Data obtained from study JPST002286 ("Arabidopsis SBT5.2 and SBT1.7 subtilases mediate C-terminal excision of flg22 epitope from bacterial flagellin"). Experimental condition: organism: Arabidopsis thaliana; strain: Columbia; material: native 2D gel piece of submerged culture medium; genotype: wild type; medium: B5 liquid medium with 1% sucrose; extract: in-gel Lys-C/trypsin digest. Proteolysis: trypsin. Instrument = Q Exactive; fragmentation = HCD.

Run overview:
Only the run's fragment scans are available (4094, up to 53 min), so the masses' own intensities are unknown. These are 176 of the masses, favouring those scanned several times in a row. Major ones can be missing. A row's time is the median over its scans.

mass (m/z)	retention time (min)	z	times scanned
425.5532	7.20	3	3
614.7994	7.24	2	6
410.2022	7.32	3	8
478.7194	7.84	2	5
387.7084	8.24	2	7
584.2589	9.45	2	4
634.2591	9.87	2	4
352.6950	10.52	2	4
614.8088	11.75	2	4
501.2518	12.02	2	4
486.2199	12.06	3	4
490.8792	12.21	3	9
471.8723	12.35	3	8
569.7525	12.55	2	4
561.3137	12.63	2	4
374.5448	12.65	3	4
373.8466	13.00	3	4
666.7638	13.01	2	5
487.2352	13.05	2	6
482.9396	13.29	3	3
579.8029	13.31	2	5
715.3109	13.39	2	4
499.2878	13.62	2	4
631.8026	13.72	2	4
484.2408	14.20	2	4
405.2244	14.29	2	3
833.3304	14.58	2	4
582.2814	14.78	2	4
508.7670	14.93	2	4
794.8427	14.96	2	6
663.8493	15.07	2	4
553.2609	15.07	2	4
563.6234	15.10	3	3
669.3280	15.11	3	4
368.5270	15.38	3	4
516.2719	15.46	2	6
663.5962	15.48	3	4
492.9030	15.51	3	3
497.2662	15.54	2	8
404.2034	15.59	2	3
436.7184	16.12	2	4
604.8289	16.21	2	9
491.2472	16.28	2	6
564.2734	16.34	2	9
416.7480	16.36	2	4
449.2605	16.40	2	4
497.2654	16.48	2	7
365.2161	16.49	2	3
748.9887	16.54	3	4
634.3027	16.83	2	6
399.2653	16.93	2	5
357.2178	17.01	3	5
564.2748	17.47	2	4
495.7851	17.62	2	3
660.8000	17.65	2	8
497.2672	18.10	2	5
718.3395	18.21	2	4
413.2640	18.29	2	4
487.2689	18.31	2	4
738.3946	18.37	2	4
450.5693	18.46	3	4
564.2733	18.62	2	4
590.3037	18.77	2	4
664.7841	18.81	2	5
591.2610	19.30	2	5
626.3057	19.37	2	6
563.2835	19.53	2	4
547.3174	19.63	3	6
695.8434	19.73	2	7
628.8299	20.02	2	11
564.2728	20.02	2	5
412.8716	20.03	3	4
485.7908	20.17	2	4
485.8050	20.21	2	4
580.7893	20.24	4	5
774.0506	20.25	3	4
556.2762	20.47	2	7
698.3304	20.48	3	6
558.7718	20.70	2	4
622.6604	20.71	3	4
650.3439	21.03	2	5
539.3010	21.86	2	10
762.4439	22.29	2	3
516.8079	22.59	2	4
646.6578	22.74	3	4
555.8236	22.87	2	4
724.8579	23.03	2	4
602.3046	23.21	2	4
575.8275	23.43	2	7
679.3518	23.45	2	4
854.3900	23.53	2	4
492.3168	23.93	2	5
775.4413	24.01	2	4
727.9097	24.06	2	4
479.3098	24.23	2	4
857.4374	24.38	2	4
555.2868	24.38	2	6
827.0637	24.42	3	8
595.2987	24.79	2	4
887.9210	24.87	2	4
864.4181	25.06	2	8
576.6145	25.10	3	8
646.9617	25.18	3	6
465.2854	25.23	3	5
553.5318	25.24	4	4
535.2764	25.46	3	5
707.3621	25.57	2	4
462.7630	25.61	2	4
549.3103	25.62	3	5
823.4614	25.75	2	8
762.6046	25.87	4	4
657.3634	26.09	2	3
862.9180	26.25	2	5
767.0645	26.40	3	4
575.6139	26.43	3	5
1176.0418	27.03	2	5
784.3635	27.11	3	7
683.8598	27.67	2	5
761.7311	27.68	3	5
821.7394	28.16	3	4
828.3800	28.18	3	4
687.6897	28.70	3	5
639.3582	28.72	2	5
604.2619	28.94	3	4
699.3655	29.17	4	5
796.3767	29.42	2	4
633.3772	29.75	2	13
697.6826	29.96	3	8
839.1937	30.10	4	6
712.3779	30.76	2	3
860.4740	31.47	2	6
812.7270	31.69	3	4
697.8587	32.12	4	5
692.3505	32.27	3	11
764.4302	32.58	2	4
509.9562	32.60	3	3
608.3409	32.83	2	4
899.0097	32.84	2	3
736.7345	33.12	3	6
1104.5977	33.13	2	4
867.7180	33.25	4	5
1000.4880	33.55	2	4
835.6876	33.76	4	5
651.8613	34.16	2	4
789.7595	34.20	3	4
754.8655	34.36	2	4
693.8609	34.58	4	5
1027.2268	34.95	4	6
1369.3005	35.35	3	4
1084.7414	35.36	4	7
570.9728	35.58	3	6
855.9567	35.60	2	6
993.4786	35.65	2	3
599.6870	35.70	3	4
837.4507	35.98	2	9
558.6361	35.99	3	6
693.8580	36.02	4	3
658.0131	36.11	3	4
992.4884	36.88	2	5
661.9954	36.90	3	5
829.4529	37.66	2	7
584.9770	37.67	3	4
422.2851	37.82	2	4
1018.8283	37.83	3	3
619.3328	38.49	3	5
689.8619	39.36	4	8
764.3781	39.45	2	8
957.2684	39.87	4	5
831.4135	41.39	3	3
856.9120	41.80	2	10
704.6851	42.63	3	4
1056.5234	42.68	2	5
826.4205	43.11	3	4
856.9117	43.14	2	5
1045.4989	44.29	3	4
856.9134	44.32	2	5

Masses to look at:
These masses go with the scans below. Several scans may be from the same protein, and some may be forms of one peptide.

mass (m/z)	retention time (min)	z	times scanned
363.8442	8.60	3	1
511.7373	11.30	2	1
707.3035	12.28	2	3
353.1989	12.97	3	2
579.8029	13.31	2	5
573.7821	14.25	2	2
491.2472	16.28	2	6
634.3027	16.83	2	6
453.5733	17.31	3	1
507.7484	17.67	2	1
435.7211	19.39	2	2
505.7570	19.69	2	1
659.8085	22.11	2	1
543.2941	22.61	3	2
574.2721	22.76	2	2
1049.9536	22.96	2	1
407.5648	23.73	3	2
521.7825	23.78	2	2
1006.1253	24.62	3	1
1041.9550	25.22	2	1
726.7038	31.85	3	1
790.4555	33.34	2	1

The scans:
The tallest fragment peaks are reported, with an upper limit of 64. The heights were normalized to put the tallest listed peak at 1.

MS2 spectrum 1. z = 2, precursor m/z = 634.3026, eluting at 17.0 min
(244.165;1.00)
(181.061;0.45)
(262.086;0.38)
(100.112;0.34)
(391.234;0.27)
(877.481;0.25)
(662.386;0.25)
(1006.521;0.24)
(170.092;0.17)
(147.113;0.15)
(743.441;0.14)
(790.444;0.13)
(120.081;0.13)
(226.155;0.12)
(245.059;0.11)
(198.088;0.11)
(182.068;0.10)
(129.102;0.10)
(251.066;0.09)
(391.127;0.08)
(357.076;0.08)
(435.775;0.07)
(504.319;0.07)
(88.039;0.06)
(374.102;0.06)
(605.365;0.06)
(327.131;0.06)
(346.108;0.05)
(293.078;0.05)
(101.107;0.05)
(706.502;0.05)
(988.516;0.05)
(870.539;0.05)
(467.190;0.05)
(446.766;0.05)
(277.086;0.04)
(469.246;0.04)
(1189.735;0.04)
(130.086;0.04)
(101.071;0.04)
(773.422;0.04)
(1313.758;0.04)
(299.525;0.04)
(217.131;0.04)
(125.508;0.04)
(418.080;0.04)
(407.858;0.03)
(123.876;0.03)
Ions assigned: y1 (147.113), y2 (244.165), y3 (391.234), y4 (504.319), y5 (605.365), y6 (662.386), y7 (790.444), y8 (877.481), y9 (1006.521), b2 (262.086), b3 (391.127), y1-H2O (129.102), y1-NH3 (130.086), y2-H2O (226.155), y7-NH3 (773.422), y9-H2O (988.516), b2-CH4SO (198.088), b2-NH3 (245.059), b3-CH4SO (327.131), b3-NH3 (374.102), internal M[Oxidation]E (277.086), Imm-Q (101.071), Imm-K (101.107), Imm-F (120.081)
Peptide candidates:
#1 NM[Oxidation]ESQGTLFPK (near certain)
From: Probable xyloglucan endotransglucosylase/hydrolase protein 23 (XTH23, Q38910, Arabidopsis thaliana)

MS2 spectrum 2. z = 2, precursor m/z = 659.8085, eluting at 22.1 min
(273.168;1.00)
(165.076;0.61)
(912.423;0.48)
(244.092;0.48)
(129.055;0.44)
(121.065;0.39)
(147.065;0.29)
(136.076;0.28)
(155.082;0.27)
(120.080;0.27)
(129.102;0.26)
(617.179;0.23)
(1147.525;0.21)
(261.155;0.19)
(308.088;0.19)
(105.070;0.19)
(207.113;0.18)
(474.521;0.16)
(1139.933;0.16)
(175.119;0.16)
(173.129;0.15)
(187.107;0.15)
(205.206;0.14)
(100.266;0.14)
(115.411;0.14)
Ions assigned: none made
Peptide candidates: no peptide assigned

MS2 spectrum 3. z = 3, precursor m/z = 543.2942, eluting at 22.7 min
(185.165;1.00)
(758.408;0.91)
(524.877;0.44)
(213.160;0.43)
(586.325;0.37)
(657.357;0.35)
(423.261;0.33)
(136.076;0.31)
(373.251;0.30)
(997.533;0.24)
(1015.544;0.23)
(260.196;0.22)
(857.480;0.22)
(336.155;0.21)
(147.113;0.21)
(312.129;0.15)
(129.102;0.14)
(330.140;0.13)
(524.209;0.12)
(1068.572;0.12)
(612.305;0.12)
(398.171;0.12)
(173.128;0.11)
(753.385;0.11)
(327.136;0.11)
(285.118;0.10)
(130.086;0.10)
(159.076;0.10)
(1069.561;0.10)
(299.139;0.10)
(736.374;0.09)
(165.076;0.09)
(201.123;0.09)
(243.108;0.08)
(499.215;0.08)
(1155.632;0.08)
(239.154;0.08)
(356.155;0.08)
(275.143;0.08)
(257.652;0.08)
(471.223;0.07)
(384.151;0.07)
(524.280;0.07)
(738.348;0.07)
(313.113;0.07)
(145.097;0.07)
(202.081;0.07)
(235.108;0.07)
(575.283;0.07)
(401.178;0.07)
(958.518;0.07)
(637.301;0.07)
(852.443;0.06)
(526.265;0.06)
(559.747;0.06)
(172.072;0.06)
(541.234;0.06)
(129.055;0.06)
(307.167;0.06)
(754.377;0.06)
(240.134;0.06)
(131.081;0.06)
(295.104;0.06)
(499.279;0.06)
Ions assigned: y1 (147.113), y2 (260.196), y3 (423.261), y4 (586.325), y5 (657.357), y6 (758.408), y7 (857.480), y8 (958.518), y9 (1015.544), b2 (213.160), y1-H2O (129.102), y1-NH3 (130.086), y9-H2O (997.533), y9-H2O^2 (499.279), y10-H2O (1068.572), y10-NH3 (1069.561), b6-H2O (524.280), b9-H2O (753.385), b9-NH3 (754.377), b10-H2O (852.443), a2 (185.165), internal SA-CO (131.081), internal SA (159.076), internal GN (172.072), internal TV-CO (173.128), internal TV (201.123), internal NS (202.081), internal AY (235.108), internal AGN (243.108), internal YY-CO (299.139), internal YY (327.136), internal AGNS (330.140), internal TAY (336.155), internal AYY (398.171), Imm-Y (136.076)
Peptide candidates:
#1 LVAGNSAGTVTAYYLK (near certain)
From: Probable xyloglucan endotransglucosylase/hydrolase protein 23 (XTH23, Q38910, Arabidopsis thaliana)

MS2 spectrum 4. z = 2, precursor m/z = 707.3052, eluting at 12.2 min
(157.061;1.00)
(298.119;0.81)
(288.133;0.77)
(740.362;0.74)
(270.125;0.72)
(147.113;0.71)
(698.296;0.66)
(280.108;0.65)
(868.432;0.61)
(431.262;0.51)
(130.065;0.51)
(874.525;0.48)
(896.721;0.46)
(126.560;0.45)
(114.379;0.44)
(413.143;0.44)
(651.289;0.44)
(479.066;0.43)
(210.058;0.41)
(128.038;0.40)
Ions assigned: none made
Peptide candidates: unknown

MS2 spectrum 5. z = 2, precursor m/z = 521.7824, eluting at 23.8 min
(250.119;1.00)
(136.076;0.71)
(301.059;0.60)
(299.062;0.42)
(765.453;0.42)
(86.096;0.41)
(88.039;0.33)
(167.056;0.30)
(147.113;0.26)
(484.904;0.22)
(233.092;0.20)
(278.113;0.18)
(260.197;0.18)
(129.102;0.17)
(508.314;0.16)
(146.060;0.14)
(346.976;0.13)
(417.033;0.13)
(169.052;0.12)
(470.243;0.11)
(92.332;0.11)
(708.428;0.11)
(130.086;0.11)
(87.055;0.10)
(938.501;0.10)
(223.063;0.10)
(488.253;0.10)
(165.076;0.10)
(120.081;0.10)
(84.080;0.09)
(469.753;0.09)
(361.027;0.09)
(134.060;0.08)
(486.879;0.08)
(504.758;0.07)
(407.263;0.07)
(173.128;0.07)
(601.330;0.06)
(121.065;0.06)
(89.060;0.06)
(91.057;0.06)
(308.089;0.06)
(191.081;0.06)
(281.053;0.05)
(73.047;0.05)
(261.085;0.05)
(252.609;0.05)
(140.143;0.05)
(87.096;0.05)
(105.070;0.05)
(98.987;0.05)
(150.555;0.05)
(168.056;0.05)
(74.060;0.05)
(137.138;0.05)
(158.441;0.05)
Ions assigned: y1 (147.113), y2 (260.197), y3 (407.263), y4 (508.314), y6 (708.428), y7 (765.453), b2 (278.113), y1-H2O (129.102), y1-NH3 (130.086), b2-NH3 (261.085), a1 (87.055), a2 (250.119), Imm-T (74.060), Imm-K-NH3 (84.080), Imm-L/I (86.096), Imm-F (120.081), Imm-Y (136.076)
Peptide candidates:
#1 NYGSLTFLK (near certain)
From: Serine carboxypeptidase-like 48 (SCPL48, Q56WF8, Arabidopsis thaliana)

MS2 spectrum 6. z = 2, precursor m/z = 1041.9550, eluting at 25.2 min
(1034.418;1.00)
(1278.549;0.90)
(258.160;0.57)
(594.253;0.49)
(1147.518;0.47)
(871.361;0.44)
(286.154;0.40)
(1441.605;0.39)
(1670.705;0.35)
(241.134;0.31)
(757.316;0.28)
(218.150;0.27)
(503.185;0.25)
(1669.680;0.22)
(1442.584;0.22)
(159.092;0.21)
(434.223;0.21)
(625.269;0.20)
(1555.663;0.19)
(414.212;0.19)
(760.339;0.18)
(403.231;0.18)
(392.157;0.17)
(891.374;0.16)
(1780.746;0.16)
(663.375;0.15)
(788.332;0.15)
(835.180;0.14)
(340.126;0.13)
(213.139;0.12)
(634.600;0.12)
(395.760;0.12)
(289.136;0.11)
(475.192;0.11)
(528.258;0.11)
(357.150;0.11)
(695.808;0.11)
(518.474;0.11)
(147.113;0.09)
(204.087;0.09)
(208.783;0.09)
Ions assigned: y1 (147.113), y2 (218.150), y4 (434.223), y5 (594.253), y6 (757.316), y7 (871.361), y8 (1034.418), y9 (1147.518), y10 (1278.549), y11 (1441.605), y12 (1555.663), y13 (1669.680), b2 (286.154), b3 (414.212), b4 (528.258), y14-NH3 (1780.746), b5-NH3 (625.269), b6-NH3 (788.332), a2 (258.160), internal QNN (357.150), internal NNY (392.157), Imm-W (159.092)
Peptide candidates:
#1 WVQNNYMIYNYC[Carbamidomethyl]TDAK (near certain)
From: Probable xyloglucan endotransglucosylase/hydrolase protein 23 (XTH23, Q38910, Arabidopsis thaliana)

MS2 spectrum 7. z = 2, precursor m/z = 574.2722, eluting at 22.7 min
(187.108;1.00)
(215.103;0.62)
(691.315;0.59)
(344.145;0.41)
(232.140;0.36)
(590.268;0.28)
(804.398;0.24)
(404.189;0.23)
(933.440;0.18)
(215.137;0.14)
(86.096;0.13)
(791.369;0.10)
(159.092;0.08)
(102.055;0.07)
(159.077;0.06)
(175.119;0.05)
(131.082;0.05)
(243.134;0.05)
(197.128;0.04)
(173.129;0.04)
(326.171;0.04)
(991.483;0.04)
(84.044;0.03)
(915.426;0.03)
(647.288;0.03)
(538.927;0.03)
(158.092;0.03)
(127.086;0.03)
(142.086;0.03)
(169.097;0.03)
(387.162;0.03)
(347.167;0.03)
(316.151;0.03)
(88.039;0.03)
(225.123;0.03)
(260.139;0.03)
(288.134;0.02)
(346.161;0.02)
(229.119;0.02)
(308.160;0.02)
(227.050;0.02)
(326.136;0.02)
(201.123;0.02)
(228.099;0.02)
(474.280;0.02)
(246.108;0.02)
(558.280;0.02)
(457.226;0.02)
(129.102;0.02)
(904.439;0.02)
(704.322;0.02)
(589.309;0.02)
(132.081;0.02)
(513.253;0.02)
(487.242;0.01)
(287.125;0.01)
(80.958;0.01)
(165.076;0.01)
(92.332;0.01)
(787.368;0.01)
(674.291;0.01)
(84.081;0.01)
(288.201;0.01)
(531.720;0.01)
Ions assigned: y1 (175.119), y2 (232.140), y3 (347.167), y4 (404.189), y5 (590.268), y6 (691.315), y6^2 (346.161), y7 (804.398), y8 (933.440), b2 (215.103), b3 (344.145), b4 (457.226), b5 (558.280), y1-NH3 (158.092), y4-NH3 (387.162), y5-NH3^2 (287.125), y6-NH3 (674.291), y7-NH3 (787.368), y8-H2O (915.426), b3-H2O (326.136), a1 (88.039), a2 (187.108), a3 (316.151), internal VE-CO (201.123), internal EI-H2O (225.123), internal VE (229.119), internal EI (243.134), internal TW-CO (260.139), internal TW (288.134), Imm-E-H2O (84.044), Imm-L/I (86.096), Imm-E (102.055), Imm-W (159.092)
Peptide candidates:
#1 DVEITWGDGR (near certain)
From: Probable xyloglucan endotransglucosylase/hydrolase protein 23 (XTH23, Q38910, Arabidopsis thaliana) (or a close relative)

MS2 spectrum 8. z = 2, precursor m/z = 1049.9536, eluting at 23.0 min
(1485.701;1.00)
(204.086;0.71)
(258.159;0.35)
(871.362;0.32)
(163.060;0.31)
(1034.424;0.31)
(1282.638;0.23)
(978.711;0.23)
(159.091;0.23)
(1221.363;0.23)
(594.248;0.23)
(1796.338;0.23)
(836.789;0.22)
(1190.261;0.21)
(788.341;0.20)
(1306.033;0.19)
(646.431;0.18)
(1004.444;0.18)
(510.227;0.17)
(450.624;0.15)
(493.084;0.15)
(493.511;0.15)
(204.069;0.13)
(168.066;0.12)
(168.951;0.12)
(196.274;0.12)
Compared with scan 6, the neutral mass is about 16.00 Da heavier. The peaks in common include scan 6's y5, y7 and y8.
Ions assigned: y5 (594.248), y7 (871.362), y8 (1034.424), b6-NH3 (788.341), a2 (258.159), Imm-W (159.091)
Peptide candidates:
#1 WVQNNYM[Oxidation]IYNYC[Carbamidomethyl]TDAK (toss-up)
From: Probable xyloglucan endotransglucosylase/hydrolase protein 23 (XTH23, Q38910, Arabidopsis thaliana), if the peptide is right

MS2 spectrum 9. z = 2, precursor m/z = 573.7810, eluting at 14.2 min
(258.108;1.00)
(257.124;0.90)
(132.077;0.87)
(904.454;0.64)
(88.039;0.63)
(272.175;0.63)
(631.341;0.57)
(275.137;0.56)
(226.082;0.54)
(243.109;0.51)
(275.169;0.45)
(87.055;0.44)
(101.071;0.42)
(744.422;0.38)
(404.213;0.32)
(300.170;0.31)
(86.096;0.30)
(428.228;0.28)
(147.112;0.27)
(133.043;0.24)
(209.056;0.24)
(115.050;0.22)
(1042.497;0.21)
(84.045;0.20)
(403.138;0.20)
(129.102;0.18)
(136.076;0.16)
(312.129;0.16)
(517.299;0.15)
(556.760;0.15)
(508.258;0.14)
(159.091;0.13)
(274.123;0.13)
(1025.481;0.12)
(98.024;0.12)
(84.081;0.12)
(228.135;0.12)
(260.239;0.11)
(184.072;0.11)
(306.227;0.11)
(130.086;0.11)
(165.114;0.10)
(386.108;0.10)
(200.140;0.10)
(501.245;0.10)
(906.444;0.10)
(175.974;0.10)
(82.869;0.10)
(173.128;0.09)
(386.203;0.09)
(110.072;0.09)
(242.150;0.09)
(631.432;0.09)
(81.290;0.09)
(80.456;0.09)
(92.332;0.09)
Ions assigned: y1 (147.112), y3 (275.169), y4 (404.213), y5 (517.299), y6 (631.341), y7 (744.422), y8 (904.454), b2 (243.109), b3 (403.138), y1-H2O (129.102), y1-NH3 (130.086), y2-H2O (200.140), y4-H2O (386.203), b2-NH3 (226.082), b3-NH3 (386.108), a1 (87.055), internal EGA (258.108), internal C[Carbamidomethyl]INL (501.245), Imm-E-H2O (84.045), Imm-K-NH3 (84.081), Imm-L/I (86.096), Imm-Q (101.071), Imm-C(cam) (133.043)
Peptide candidates:
#1 NQC[Carbamidomethyl]INLEGAK (near certain)
From: Defensin-like protein 14 (PDF1.3, O80995, Arabidopsis thaliana) (or a close relative)

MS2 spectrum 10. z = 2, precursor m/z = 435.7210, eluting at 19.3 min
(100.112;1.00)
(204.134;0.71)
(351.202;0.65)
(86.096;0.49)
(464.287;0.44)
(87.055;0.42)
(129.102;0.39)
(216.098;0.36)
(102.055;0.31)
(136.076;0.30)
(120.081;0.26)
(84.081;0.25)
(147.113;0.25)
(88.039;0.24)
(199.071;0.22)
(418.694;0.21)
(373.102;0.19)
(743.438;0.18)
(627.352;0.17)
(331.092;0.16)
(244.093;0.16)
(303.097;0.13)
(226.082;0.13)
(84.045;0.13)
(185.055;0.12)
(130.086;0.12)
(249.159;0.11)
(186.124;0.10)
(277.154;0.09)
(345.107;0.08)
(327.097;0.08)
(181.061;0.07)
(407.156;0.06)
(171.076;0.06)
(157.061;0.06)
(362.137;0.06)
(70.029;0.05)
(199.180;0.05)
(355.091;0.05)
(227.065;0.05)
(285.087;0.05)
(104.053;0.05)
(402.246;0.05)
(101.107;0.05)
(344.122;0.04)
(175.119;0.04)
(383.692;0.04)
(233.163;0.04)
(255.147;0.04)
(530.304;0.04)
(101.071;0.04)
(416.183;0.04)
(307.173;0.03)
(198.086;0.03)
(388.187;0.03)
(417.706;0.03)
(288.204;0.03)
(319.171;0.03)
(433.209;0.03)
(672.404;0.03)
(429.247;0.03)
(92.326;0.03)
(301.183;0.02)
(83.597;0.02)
Ions assigned: y1 (147.113), y2 (204.134), y3 (351.202), y4 (464.287), y5 (627.352), b2 (244.093), b3 (407.156), y1-H2O (129.102), y1-NH3 (130.086), y2-H2O (186.124), b2-H2O (226.082), b2-NH3 (227.065), a1 (87.055), a2 (216.098), internal YL-CO (249.159), internal YL (277.154), Imm-E-H2O (84.045), Imm-K-NH3 (84.081), Imm-L/I (86.096), Imm-K (101.107), Imm-E (102.055), Imm-F (120.081), Imm-Y (136.076)
Peptide candidates:
#1 NEYLFGK (near certain)
From: Probable xyloglucan endotransglucosylase/hydrolase protein 23 (XTH23, Q38910, Arabidopsis thaliana) (or a close relative)

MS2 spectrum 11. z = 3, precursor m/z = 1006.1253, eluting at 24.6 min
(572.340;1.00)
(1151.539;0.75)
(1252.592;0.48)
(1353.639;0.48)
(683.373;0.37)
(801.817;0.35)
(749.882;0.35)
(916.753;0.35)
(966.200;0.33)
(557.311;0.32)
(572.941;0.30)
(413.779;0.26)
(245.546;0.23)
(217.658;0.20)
Ions assigned: y5 (572.340), y10 (1151.539), y11 (1252.592), y12 (1353.639), y6-NH3 (683.373)
Peptide candidates:
#1 VIDFAC[Carbamidomethyl]GGGADC[Carbamidomethyl]AQIQTTGAC[Carbamidomethyl]YQPNTLK (toss-up)
From: Carbohydrate-binding X8 domain-containing protein (At1g26450, Q9FZD0, Arabidopsis thaliana), if the peptide is right

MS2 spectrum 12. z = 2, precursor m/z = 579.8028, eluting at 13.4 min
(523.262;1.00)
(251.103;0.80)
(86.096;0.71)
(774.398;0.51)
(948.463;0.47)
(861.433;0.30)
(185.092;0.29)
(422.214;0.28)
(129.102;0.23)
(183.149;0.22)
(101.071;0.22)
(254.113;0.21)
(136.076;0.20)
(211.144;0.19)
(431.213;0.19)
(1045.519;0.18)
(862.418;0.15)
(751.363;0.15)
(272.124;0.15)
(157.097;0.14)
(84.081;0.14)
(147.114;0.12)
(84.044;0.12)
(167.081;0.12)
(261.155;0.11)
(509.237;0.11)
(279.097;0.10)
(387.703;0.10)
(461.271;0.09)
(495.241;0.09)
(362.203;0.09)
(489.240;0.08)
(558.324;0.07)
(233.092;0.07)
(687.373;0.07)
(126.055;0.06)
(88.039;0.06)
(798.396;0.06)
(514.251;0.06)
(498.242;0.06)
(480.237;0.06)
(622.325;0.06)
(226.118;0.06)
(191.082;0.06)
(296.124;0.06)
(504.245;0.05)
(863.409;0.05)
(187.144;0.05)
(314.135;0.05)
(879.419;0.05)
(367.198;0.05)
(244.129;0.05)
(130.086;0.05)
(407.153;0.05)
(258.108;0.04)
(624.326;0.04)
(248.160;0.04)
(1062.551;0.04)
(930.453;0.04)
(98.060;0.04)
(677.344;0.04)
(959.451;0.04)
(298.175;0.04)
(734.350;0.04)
Ions assigned: y1 (147.114), y2 (261.155), y4 (461.271), y6 (677.344), y7 (774.398), y7^2 (387.703), y8 (861.433), y8^2 (431.213), y9 (948.463), y10 (1045.519), y10^2 (523.262), b2 (211.144), b3 (298.175), y1-H2O (129.102), y1-NH3 (130.086), y2-NH3 (244.129), y8-H2O^2 (422.214), y9-H2O (930.453), y10-H2O^2 (514.251), b4-H2O (367.198), a2 (183.149), internal PS-CO (157.097), internal PS-H2O (167.081), internal PS (185.092), internal PSS-H2O (254.113), internal PSS (272.124), internal PSE-H2O (296.124), internal PSE (314.135), Imm-E-H2O (84.044), Imm-K-NH3 (84.081), Imm-L/I (86.096)
Peptide candidates:
#1 IPSSPSESLNK (near certain)
From: Early nodulin-like protein 13 (ENODL13, Q8LC95, Arabidopsis thaliana)
Probably mixed in: DYQELM[Oxidation]NTK, charge 2, m/z 579.26; its peaks: y2 (248.160), b2 (279.097), y3 (362.203), b3 (407.153), y4 (509.237), y5 (622.325), y6 (751.363), y7 (879.419)

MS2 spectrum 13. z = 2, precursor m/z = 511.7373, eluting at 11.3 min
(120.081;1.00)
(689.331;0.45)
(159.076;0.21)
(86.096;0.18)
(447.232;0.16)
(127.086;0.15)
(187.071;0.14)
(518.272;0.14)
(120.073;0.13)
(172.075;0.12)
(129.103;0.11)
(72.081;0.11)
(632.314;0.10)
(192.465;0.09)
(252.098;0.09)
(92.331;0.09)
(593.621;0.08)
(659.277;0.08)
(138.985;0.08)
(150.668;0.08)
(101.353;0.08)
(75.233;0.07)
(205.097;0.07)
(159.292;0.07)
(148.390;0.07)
Ions assigned: y4 (447.232), y5 (518.272), y6 (632.314), y7 (689.331), b2 (187.071), a2 (159.076), internal FG (205.097), Imm-F (120.081)
Peptide candidates:
#1 DAFGNANSAR (near certain)
From: Peroxidase 34 (PER34, Q9SMU8, Arabidopsis thaliana) (or a close relative)

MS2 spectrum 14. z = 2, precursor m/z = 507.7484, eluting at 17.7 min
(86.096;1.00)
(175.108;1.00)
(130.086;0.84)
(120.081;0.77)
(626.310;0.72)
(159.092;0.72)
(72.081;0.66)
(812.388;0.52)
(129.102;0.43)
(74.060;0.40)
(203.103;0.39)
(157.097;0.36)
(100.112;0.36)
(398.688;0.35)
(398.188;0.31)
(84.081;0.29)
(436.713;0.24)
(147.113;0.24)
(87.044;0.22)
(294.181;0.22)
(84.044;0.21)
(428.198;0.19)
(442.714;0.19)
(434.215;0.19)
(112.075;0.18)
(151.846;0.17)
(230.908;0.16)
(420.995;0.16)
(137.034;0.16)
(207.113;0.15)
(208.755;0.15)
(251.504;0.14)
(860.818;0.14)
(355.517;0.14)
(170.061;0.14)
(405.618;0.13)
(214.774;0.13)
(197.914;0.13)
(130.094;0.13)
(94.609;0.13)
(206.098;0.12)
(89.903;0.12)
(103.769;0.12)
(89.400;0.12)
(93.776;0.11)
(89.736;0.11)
Ions assigned: y1 (147.113), y2 (294.181), y6 (626.310), y7 (812.388), b2 (203.103), y1-H2O (129.102), y1-NH3 (130.086), y7-NH3^2 (398.188), b4-H2O (428.198), a1 (74.060), a2 (175.108), Imm-K-NH3 (84.081), Imm-F (120.081), Imm-W (159.092)
Peptide candidates:
#1 TTWGSTSFK (very likely)
From: Amidase family protein (At5g07360, F4K6N3, Arabidopsis thaliana)

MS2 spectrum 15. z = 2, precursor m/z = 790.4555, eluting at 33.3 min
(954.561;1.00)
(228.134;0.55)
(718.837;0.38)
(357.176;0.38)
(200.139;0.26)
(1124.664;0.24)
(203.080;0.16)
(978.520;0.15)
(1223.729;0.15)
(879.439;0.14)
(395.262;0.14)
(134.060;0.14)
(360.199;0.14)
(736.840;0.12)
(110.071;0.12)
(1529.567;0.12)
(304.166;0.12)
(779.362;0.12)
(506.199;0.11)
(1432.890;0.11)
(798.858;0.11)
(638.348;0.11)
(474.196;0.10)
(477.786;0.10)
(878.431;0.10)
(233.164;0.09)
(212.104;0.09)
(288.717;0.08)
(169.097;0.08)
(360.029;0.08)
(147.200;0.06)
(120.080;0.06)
Ions assigned: y9 (954.561), y9^2 (477.786), y11 (1124.664), y12 (1223.729), b2 (228.134), b3 (357.176), a2 (200.139), internal PA (169.097), internal IPAL (395.262), internal PALLQD (638.348)
Peptide candidates:
#1 NLEVGIPALLQDGIK (very likely)
From: Serine carboxypeptidase-like 48 (SCPL48, Q56WF8, Arabidopsis thaliana)

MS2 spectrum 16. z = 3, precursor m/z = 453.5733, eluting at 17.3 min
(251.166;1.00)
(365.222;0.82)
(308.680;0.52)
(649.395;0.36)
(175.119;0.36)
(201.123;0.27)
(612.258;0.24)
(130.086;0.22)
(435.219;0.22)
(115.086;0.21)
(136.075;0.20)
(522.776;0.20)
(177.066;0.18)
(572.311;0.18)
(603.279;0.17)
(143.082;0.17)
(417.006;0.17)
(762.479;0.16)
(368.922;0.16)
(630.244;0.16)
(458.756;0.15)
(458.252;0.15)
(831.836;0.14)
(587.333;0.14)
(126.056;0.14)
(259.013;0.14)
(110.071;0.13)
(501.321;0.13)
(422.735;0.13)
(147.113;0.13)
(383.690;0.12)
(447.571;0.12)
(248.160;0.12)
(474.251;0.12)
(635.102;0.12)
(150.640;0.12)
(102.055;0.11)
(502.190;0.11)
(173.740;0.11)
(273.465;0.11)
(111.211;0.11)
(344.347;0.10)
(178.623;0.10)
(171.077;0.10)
Ions assigned: none made
Peptide candidates: no peptide assigned

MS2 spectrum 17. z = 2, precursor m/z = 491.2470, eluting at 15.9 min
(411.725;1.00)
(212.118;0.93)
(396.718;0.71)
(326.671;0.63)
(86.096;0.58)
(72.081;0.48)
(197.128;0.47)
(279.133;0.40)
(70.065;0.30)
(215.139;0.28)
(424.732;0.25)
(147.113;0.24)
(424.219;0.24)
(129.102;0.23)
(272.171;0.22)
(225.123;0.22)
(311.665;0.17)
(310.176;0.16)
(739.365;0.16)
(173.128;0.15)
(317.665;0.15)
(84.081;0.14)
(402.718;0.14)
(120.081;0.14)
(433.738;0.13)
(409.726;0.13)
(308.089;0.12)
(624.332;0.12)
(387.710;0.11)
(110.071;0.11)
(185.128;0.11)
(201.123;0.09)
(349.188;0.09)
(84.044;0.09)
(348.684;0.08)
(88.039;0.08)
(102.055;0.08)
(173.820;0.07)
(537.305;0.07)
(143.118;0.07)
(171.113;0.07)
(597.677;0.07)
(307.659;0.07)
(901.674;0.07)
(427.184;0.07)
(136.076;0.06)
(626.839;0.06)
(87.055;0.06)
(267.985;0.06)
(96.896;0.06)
Ions assigned: y1 (147.113), y2 (310.176), y3 (424.219), y4 (537.305), y5 (624.332), y6 (739.365), y1-H2O (129.102), b2-H2O (225.123), b4-H2O (427.184), a1 (102.055), a2 (215.139), Imm-E-H2O (84.044), Imm-K-NH3 (84.081), Imm-L/I (86.096), Imm-N (87.055), Imm-D (88.039), Imm-Y (136.076)
Peptide candidates:
#1 ELDSINYK (near certain)
From: Elongation factor G, chloroplastic (AT9943_LOCUS4447, A0A7G2E2A9, Arabidopsis thaliana)

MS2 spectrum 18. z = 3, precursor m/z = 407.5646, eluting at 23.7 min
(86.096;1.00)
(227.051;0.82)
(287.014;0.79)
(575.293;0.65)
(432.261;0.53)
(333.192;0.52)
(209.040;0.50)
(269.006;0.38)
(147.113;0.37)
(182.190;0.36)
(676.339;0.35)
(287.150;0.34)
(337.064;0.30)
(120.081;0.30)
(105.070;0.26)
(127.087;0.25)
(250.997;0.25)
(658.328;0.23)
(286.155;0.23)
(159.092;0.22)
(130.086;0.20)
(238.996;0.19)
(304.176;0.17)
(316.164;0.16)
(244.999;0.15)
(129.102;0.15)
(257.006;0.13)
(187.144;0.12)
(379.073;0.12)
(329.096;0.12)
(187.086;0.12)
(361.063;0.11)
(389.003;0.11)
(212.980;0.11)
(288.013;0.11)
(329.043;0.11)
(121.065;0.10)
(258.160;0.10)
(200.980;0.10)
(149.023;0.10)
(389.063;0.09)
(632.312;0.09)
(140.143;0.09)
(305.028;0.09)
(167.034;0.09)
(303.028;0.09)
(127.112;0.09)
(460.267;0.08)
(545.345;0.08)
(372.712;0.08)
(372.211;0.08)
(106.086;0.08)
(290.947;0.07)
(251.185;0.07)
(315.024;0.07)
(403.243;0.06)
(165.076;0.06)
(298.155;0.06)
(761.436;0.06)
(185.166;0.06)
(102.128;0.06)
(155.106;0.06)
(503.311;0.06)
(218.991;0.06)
Ions assigned: y1 (147.113), y2 (333.192), y3 (432.261), y4 (545.345), b2 (304.176), b3 (403.243), b4 (460.267), b5 (575.293), b6 (676.339), y1-H2O (129.102), y1-NH3 (130.086), y2-NH3 (316.164), y6-H2O^2 (372.211), b2-NH3 (287.150), b6-H2O (658.328), internal VW-CO (258.160), internal VW (286.155), Imm-L/I (86.096), Imm-F (120.081), Imm-W (159.092)
Peptide candidates:
#1 FRVGDTLVWK (near certain)
From: Early nodulin-like protein 13 (ENODL13, Q8LC95, Arabidopsis thaliana)

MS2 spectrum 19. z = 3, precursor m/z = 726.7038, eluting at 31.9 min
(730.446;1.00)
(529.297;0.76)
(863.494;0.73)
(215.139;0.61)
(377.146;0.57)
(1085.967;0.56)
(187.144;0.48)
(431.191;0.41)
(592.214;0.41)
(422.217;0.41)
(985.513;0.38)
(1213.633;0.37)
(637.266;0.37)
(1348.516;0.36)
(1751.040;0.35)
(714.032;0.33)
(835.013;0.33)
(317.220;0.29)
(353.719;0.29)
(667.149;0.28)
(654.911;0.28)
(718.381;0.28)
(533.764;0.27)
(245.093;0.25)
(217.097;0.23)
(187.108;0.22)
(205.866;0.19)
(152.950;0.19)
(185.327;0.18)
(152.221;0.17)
Ions assigned: y3 (317.220), y5 (529.297), y9 (985.513), y11 (1213.633), b3 (377.146), b2-NH3 (245.093)
Peptide candidates:
#1 FNDVDFVKLDVDELPDVAK (very likely)
From: Thioredoxin H2 (TRX2, Q38879, Arabidopsis thaliana)

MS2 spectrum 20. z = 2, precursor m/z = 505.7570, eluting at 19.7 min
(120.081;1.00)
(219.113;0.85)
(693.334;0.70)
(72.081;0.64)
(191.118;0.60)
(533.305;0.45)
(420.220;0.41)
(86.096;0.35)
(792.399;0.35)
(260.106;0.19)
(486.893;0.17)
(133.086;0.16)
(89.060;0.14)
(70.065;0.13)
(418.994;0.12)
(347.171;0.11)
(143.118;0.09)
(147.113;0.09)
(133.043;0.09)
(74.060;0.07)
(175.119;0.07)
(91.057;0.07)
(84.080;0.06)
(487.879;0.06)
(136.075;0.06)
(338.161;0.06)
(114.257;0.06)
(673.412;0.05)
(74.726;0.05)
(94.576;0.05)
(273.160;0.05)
Ions assigned: y1 (175.119), y4 (420.220), y5 (533.305), y6 (693.334), y6^2 (347.171), y7 (792.399), b2 (219.113), y6-H2O^2 (338.161), a2 (191.118), internal VC[Carbamidomethyl] (260.106), Imm-V (72.081), Imm-T (74.060), Imm-L/I (86.096), Imm-F (120.081), Imm-C(cam) (133.043)
Peptide candidates:
#1 FAVC[Carbamidomethyl]LTSGR (near certain)
From: hypothetical protein (AT9943_LOCUS201, A0A7G2DQB0, Arabidopsis thaliana)

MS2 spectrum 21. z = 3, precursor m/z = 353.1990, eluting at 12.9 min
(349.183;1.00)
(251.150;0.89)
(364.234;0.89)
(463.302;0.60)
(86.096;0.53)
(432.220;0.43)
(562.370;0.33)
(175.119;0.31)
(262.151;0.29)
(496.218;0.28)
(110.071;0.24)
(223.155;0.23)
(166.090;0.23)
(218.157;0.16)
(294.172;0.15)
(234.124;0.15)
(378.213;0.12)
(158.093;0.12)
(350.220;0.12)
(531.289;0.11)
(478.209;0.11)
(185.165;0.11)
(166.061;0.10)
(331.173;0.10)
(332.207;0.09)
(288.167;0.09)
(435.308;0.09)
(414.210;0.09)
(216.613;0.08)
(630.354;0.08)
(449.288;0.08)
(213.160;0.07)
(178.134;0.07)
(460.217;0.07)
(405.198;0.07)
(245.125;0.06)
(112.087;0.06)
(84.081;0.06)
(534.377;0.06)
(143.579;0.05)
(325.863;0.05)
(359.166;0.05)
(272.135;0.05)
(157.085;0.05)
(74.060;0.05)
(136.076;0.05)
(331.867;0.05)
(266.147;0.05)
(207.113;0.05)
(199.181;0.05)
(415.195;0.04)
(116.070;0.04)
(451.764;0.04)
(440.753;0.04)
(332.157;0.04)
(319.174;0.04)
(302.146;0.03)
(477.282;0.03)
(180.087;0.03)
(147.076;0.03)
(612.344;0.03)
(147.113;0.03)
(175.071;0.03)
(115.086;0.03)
Ions assigned: y1 (175.119), y2 (262.151), y3 (349.183), y4 (496.218), b2 (251.150), b3 (364.234), b4 (463.302), b5 (562.370), y1-NH3 (158.093), y2-NH3 (245.125), y3-H2O (331.173), y3-NH3 (332.157), y3-H2O^2 (166.090), y4-CH4SO (432.220), y4-H2O (478.209), y5-CH4SO (531.289), y6-CH4SO (630.354), a2 (223.155), a4 (435.308), a5 (534.377), precursor-CH4SO^3 (331.867), internal SS-CO (147.076), internal SS (175.071), internal IV-CO (185.165), internal IV (213.160), internal HIV (350.220), internal HIVV (449.288), Imm-L/I (86.096), Imm-H (110.071), Imm-R-NH3 (112.087)
Peptide candidates:
#1 LHIVVM[Oxidation]SSR (near certain)
From: Early nodulin-like protein 13 (ENODL13, Q8LC95, Arabidopsis thaliana)

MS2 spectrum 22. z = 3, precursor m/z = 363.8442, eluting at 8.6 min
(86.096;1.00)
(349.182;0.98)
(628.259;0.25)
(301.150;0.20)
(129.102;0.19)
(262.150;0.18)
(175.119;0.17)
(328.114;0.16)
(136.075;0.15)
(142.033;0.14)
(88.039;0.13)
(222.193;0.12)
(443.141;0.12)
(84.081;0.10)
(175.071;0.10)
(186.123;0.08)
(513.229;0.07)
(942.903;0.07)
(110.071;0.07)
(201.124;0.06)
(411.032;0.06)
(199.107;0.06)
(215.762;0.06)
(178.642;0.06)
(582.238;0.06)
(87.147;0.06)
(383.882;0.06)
Ions assigned: y1 (175.119), y2 (262.150), y3 (349.182), b2 (186.123), b3 (301.150), b5 (513.229), b6 (628.259), internal SS (175.071), internal LS (201.124), internal DPD (328.114), internal DPDD (443.141), Imm-K-NH3 (84.081), Imm-L/I (86.096), Imm-D (88.039)
Peptide candidates:
#1 GKDPDDLSSR (near certain)
From: Amidase family protein (At5g07360, F4K6N3, Arabidopsis thaliana)

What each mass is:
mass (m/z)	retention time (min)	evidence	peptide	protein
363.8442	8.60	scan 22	GKDPDDLSSR	Amidase family protein (F4K6N3)
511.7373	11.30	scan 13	DAFGNANSAR	PER34 (or a close relative)
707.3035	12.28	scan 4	unassigned	-
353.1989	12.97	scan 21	LHIVVM[Oxidation]SSR	ENODL13
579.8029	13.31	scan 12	IPSSPSESLNK	ENODL13
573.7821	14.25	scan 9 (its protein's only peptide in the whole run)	NQC[Carbamidomethyl]INLEGAK	PDF1.3 (or a close relative) (rests on one peptide)
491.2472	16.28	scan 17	ELDSINYK	Elongation factor G, chloroplastic (A0A7G2E2A9)
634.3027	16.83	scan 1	NM[Oxidation]ESQGTLFPK	XTH23
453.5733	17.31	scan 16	unassigned	-
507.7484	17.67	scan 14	TTWGSTSFK	Amidase family protein (F4K6N3)
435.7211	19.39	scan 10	NEYLFGK	XTH23 (or a close relative)
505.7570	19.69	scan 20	FAVC[Carbamidomethyl]LTSGR	hypothetical protein (A0A7G2DQB0)
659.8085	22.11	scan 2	unassigned	-
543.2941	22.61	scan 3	LVAGNSAGTVTAYYLK	XTH23
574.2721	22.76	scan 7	DVEITWGDGR	XTH23 (or a close relative)
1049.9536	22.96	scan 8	WVQNNYM[Oxidation]IYNYC[Carbamidomethyl]TDAK (uncertain)	XTH23, if the peptide is right
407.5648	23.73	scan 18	FRVGDTLVWK	ENODL13
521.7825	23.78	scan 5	NYGSLTFLK	SCPL48
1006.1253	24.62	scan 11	VIDFAC[Carbamidomethyl]GGGADC[Carbamidomethyl]AQIQTTGAC[Carbamidomethyl]YQPNTLK (uncertain)	At1g26450, if the peptide is right
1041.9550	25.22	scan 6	WVQNNYMIYNYC[Carbamidomethyl]TDAK	XTH23
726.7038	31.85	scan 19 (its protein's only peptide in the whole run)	FNDVDFVKLDVDELPDVAK	TRX2 (rests on one peptide)
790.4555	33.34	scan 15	NLEVGIPALLQDGIK	SCPL48

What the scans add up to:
- Scans 1, 3, 6, 7 and 10: 5 peptides of Probable xyloglucan endotransglucosylase/hydrolase protein 23 (XTH23, Q38910, Arabidopsis thaliana). These scans cover residues 29-38, 64-70, 77-92, 168-178 and 258-273 of its 286 residues. 2 of the peptides could also come from a close relative. Scan 8 may belong here too.
- Scans 5 and 15: 2 peptides of Serine carboxypeptidase-like 48 (SCPL48, Q56WF8, Arabidopsis thaliana). These scans cover residues 398-412 and 464-472 of its 510 residues.
- Scans 12, 18 and 21: 3 peptides of Early nodulin-like protein 13 (ENODL13, Q8LC95, Arabidopsis thaliana). These scans cover residues 37-47, 54-63 and 122-130 of its 186 residues.
- Scans 14 and 22: 2 peptides of Amidase family protein (At5g07360, F4K6N3, Arabidopsis thaliana). These scans cover residues 286-294 and 426-435 of its 659 residues.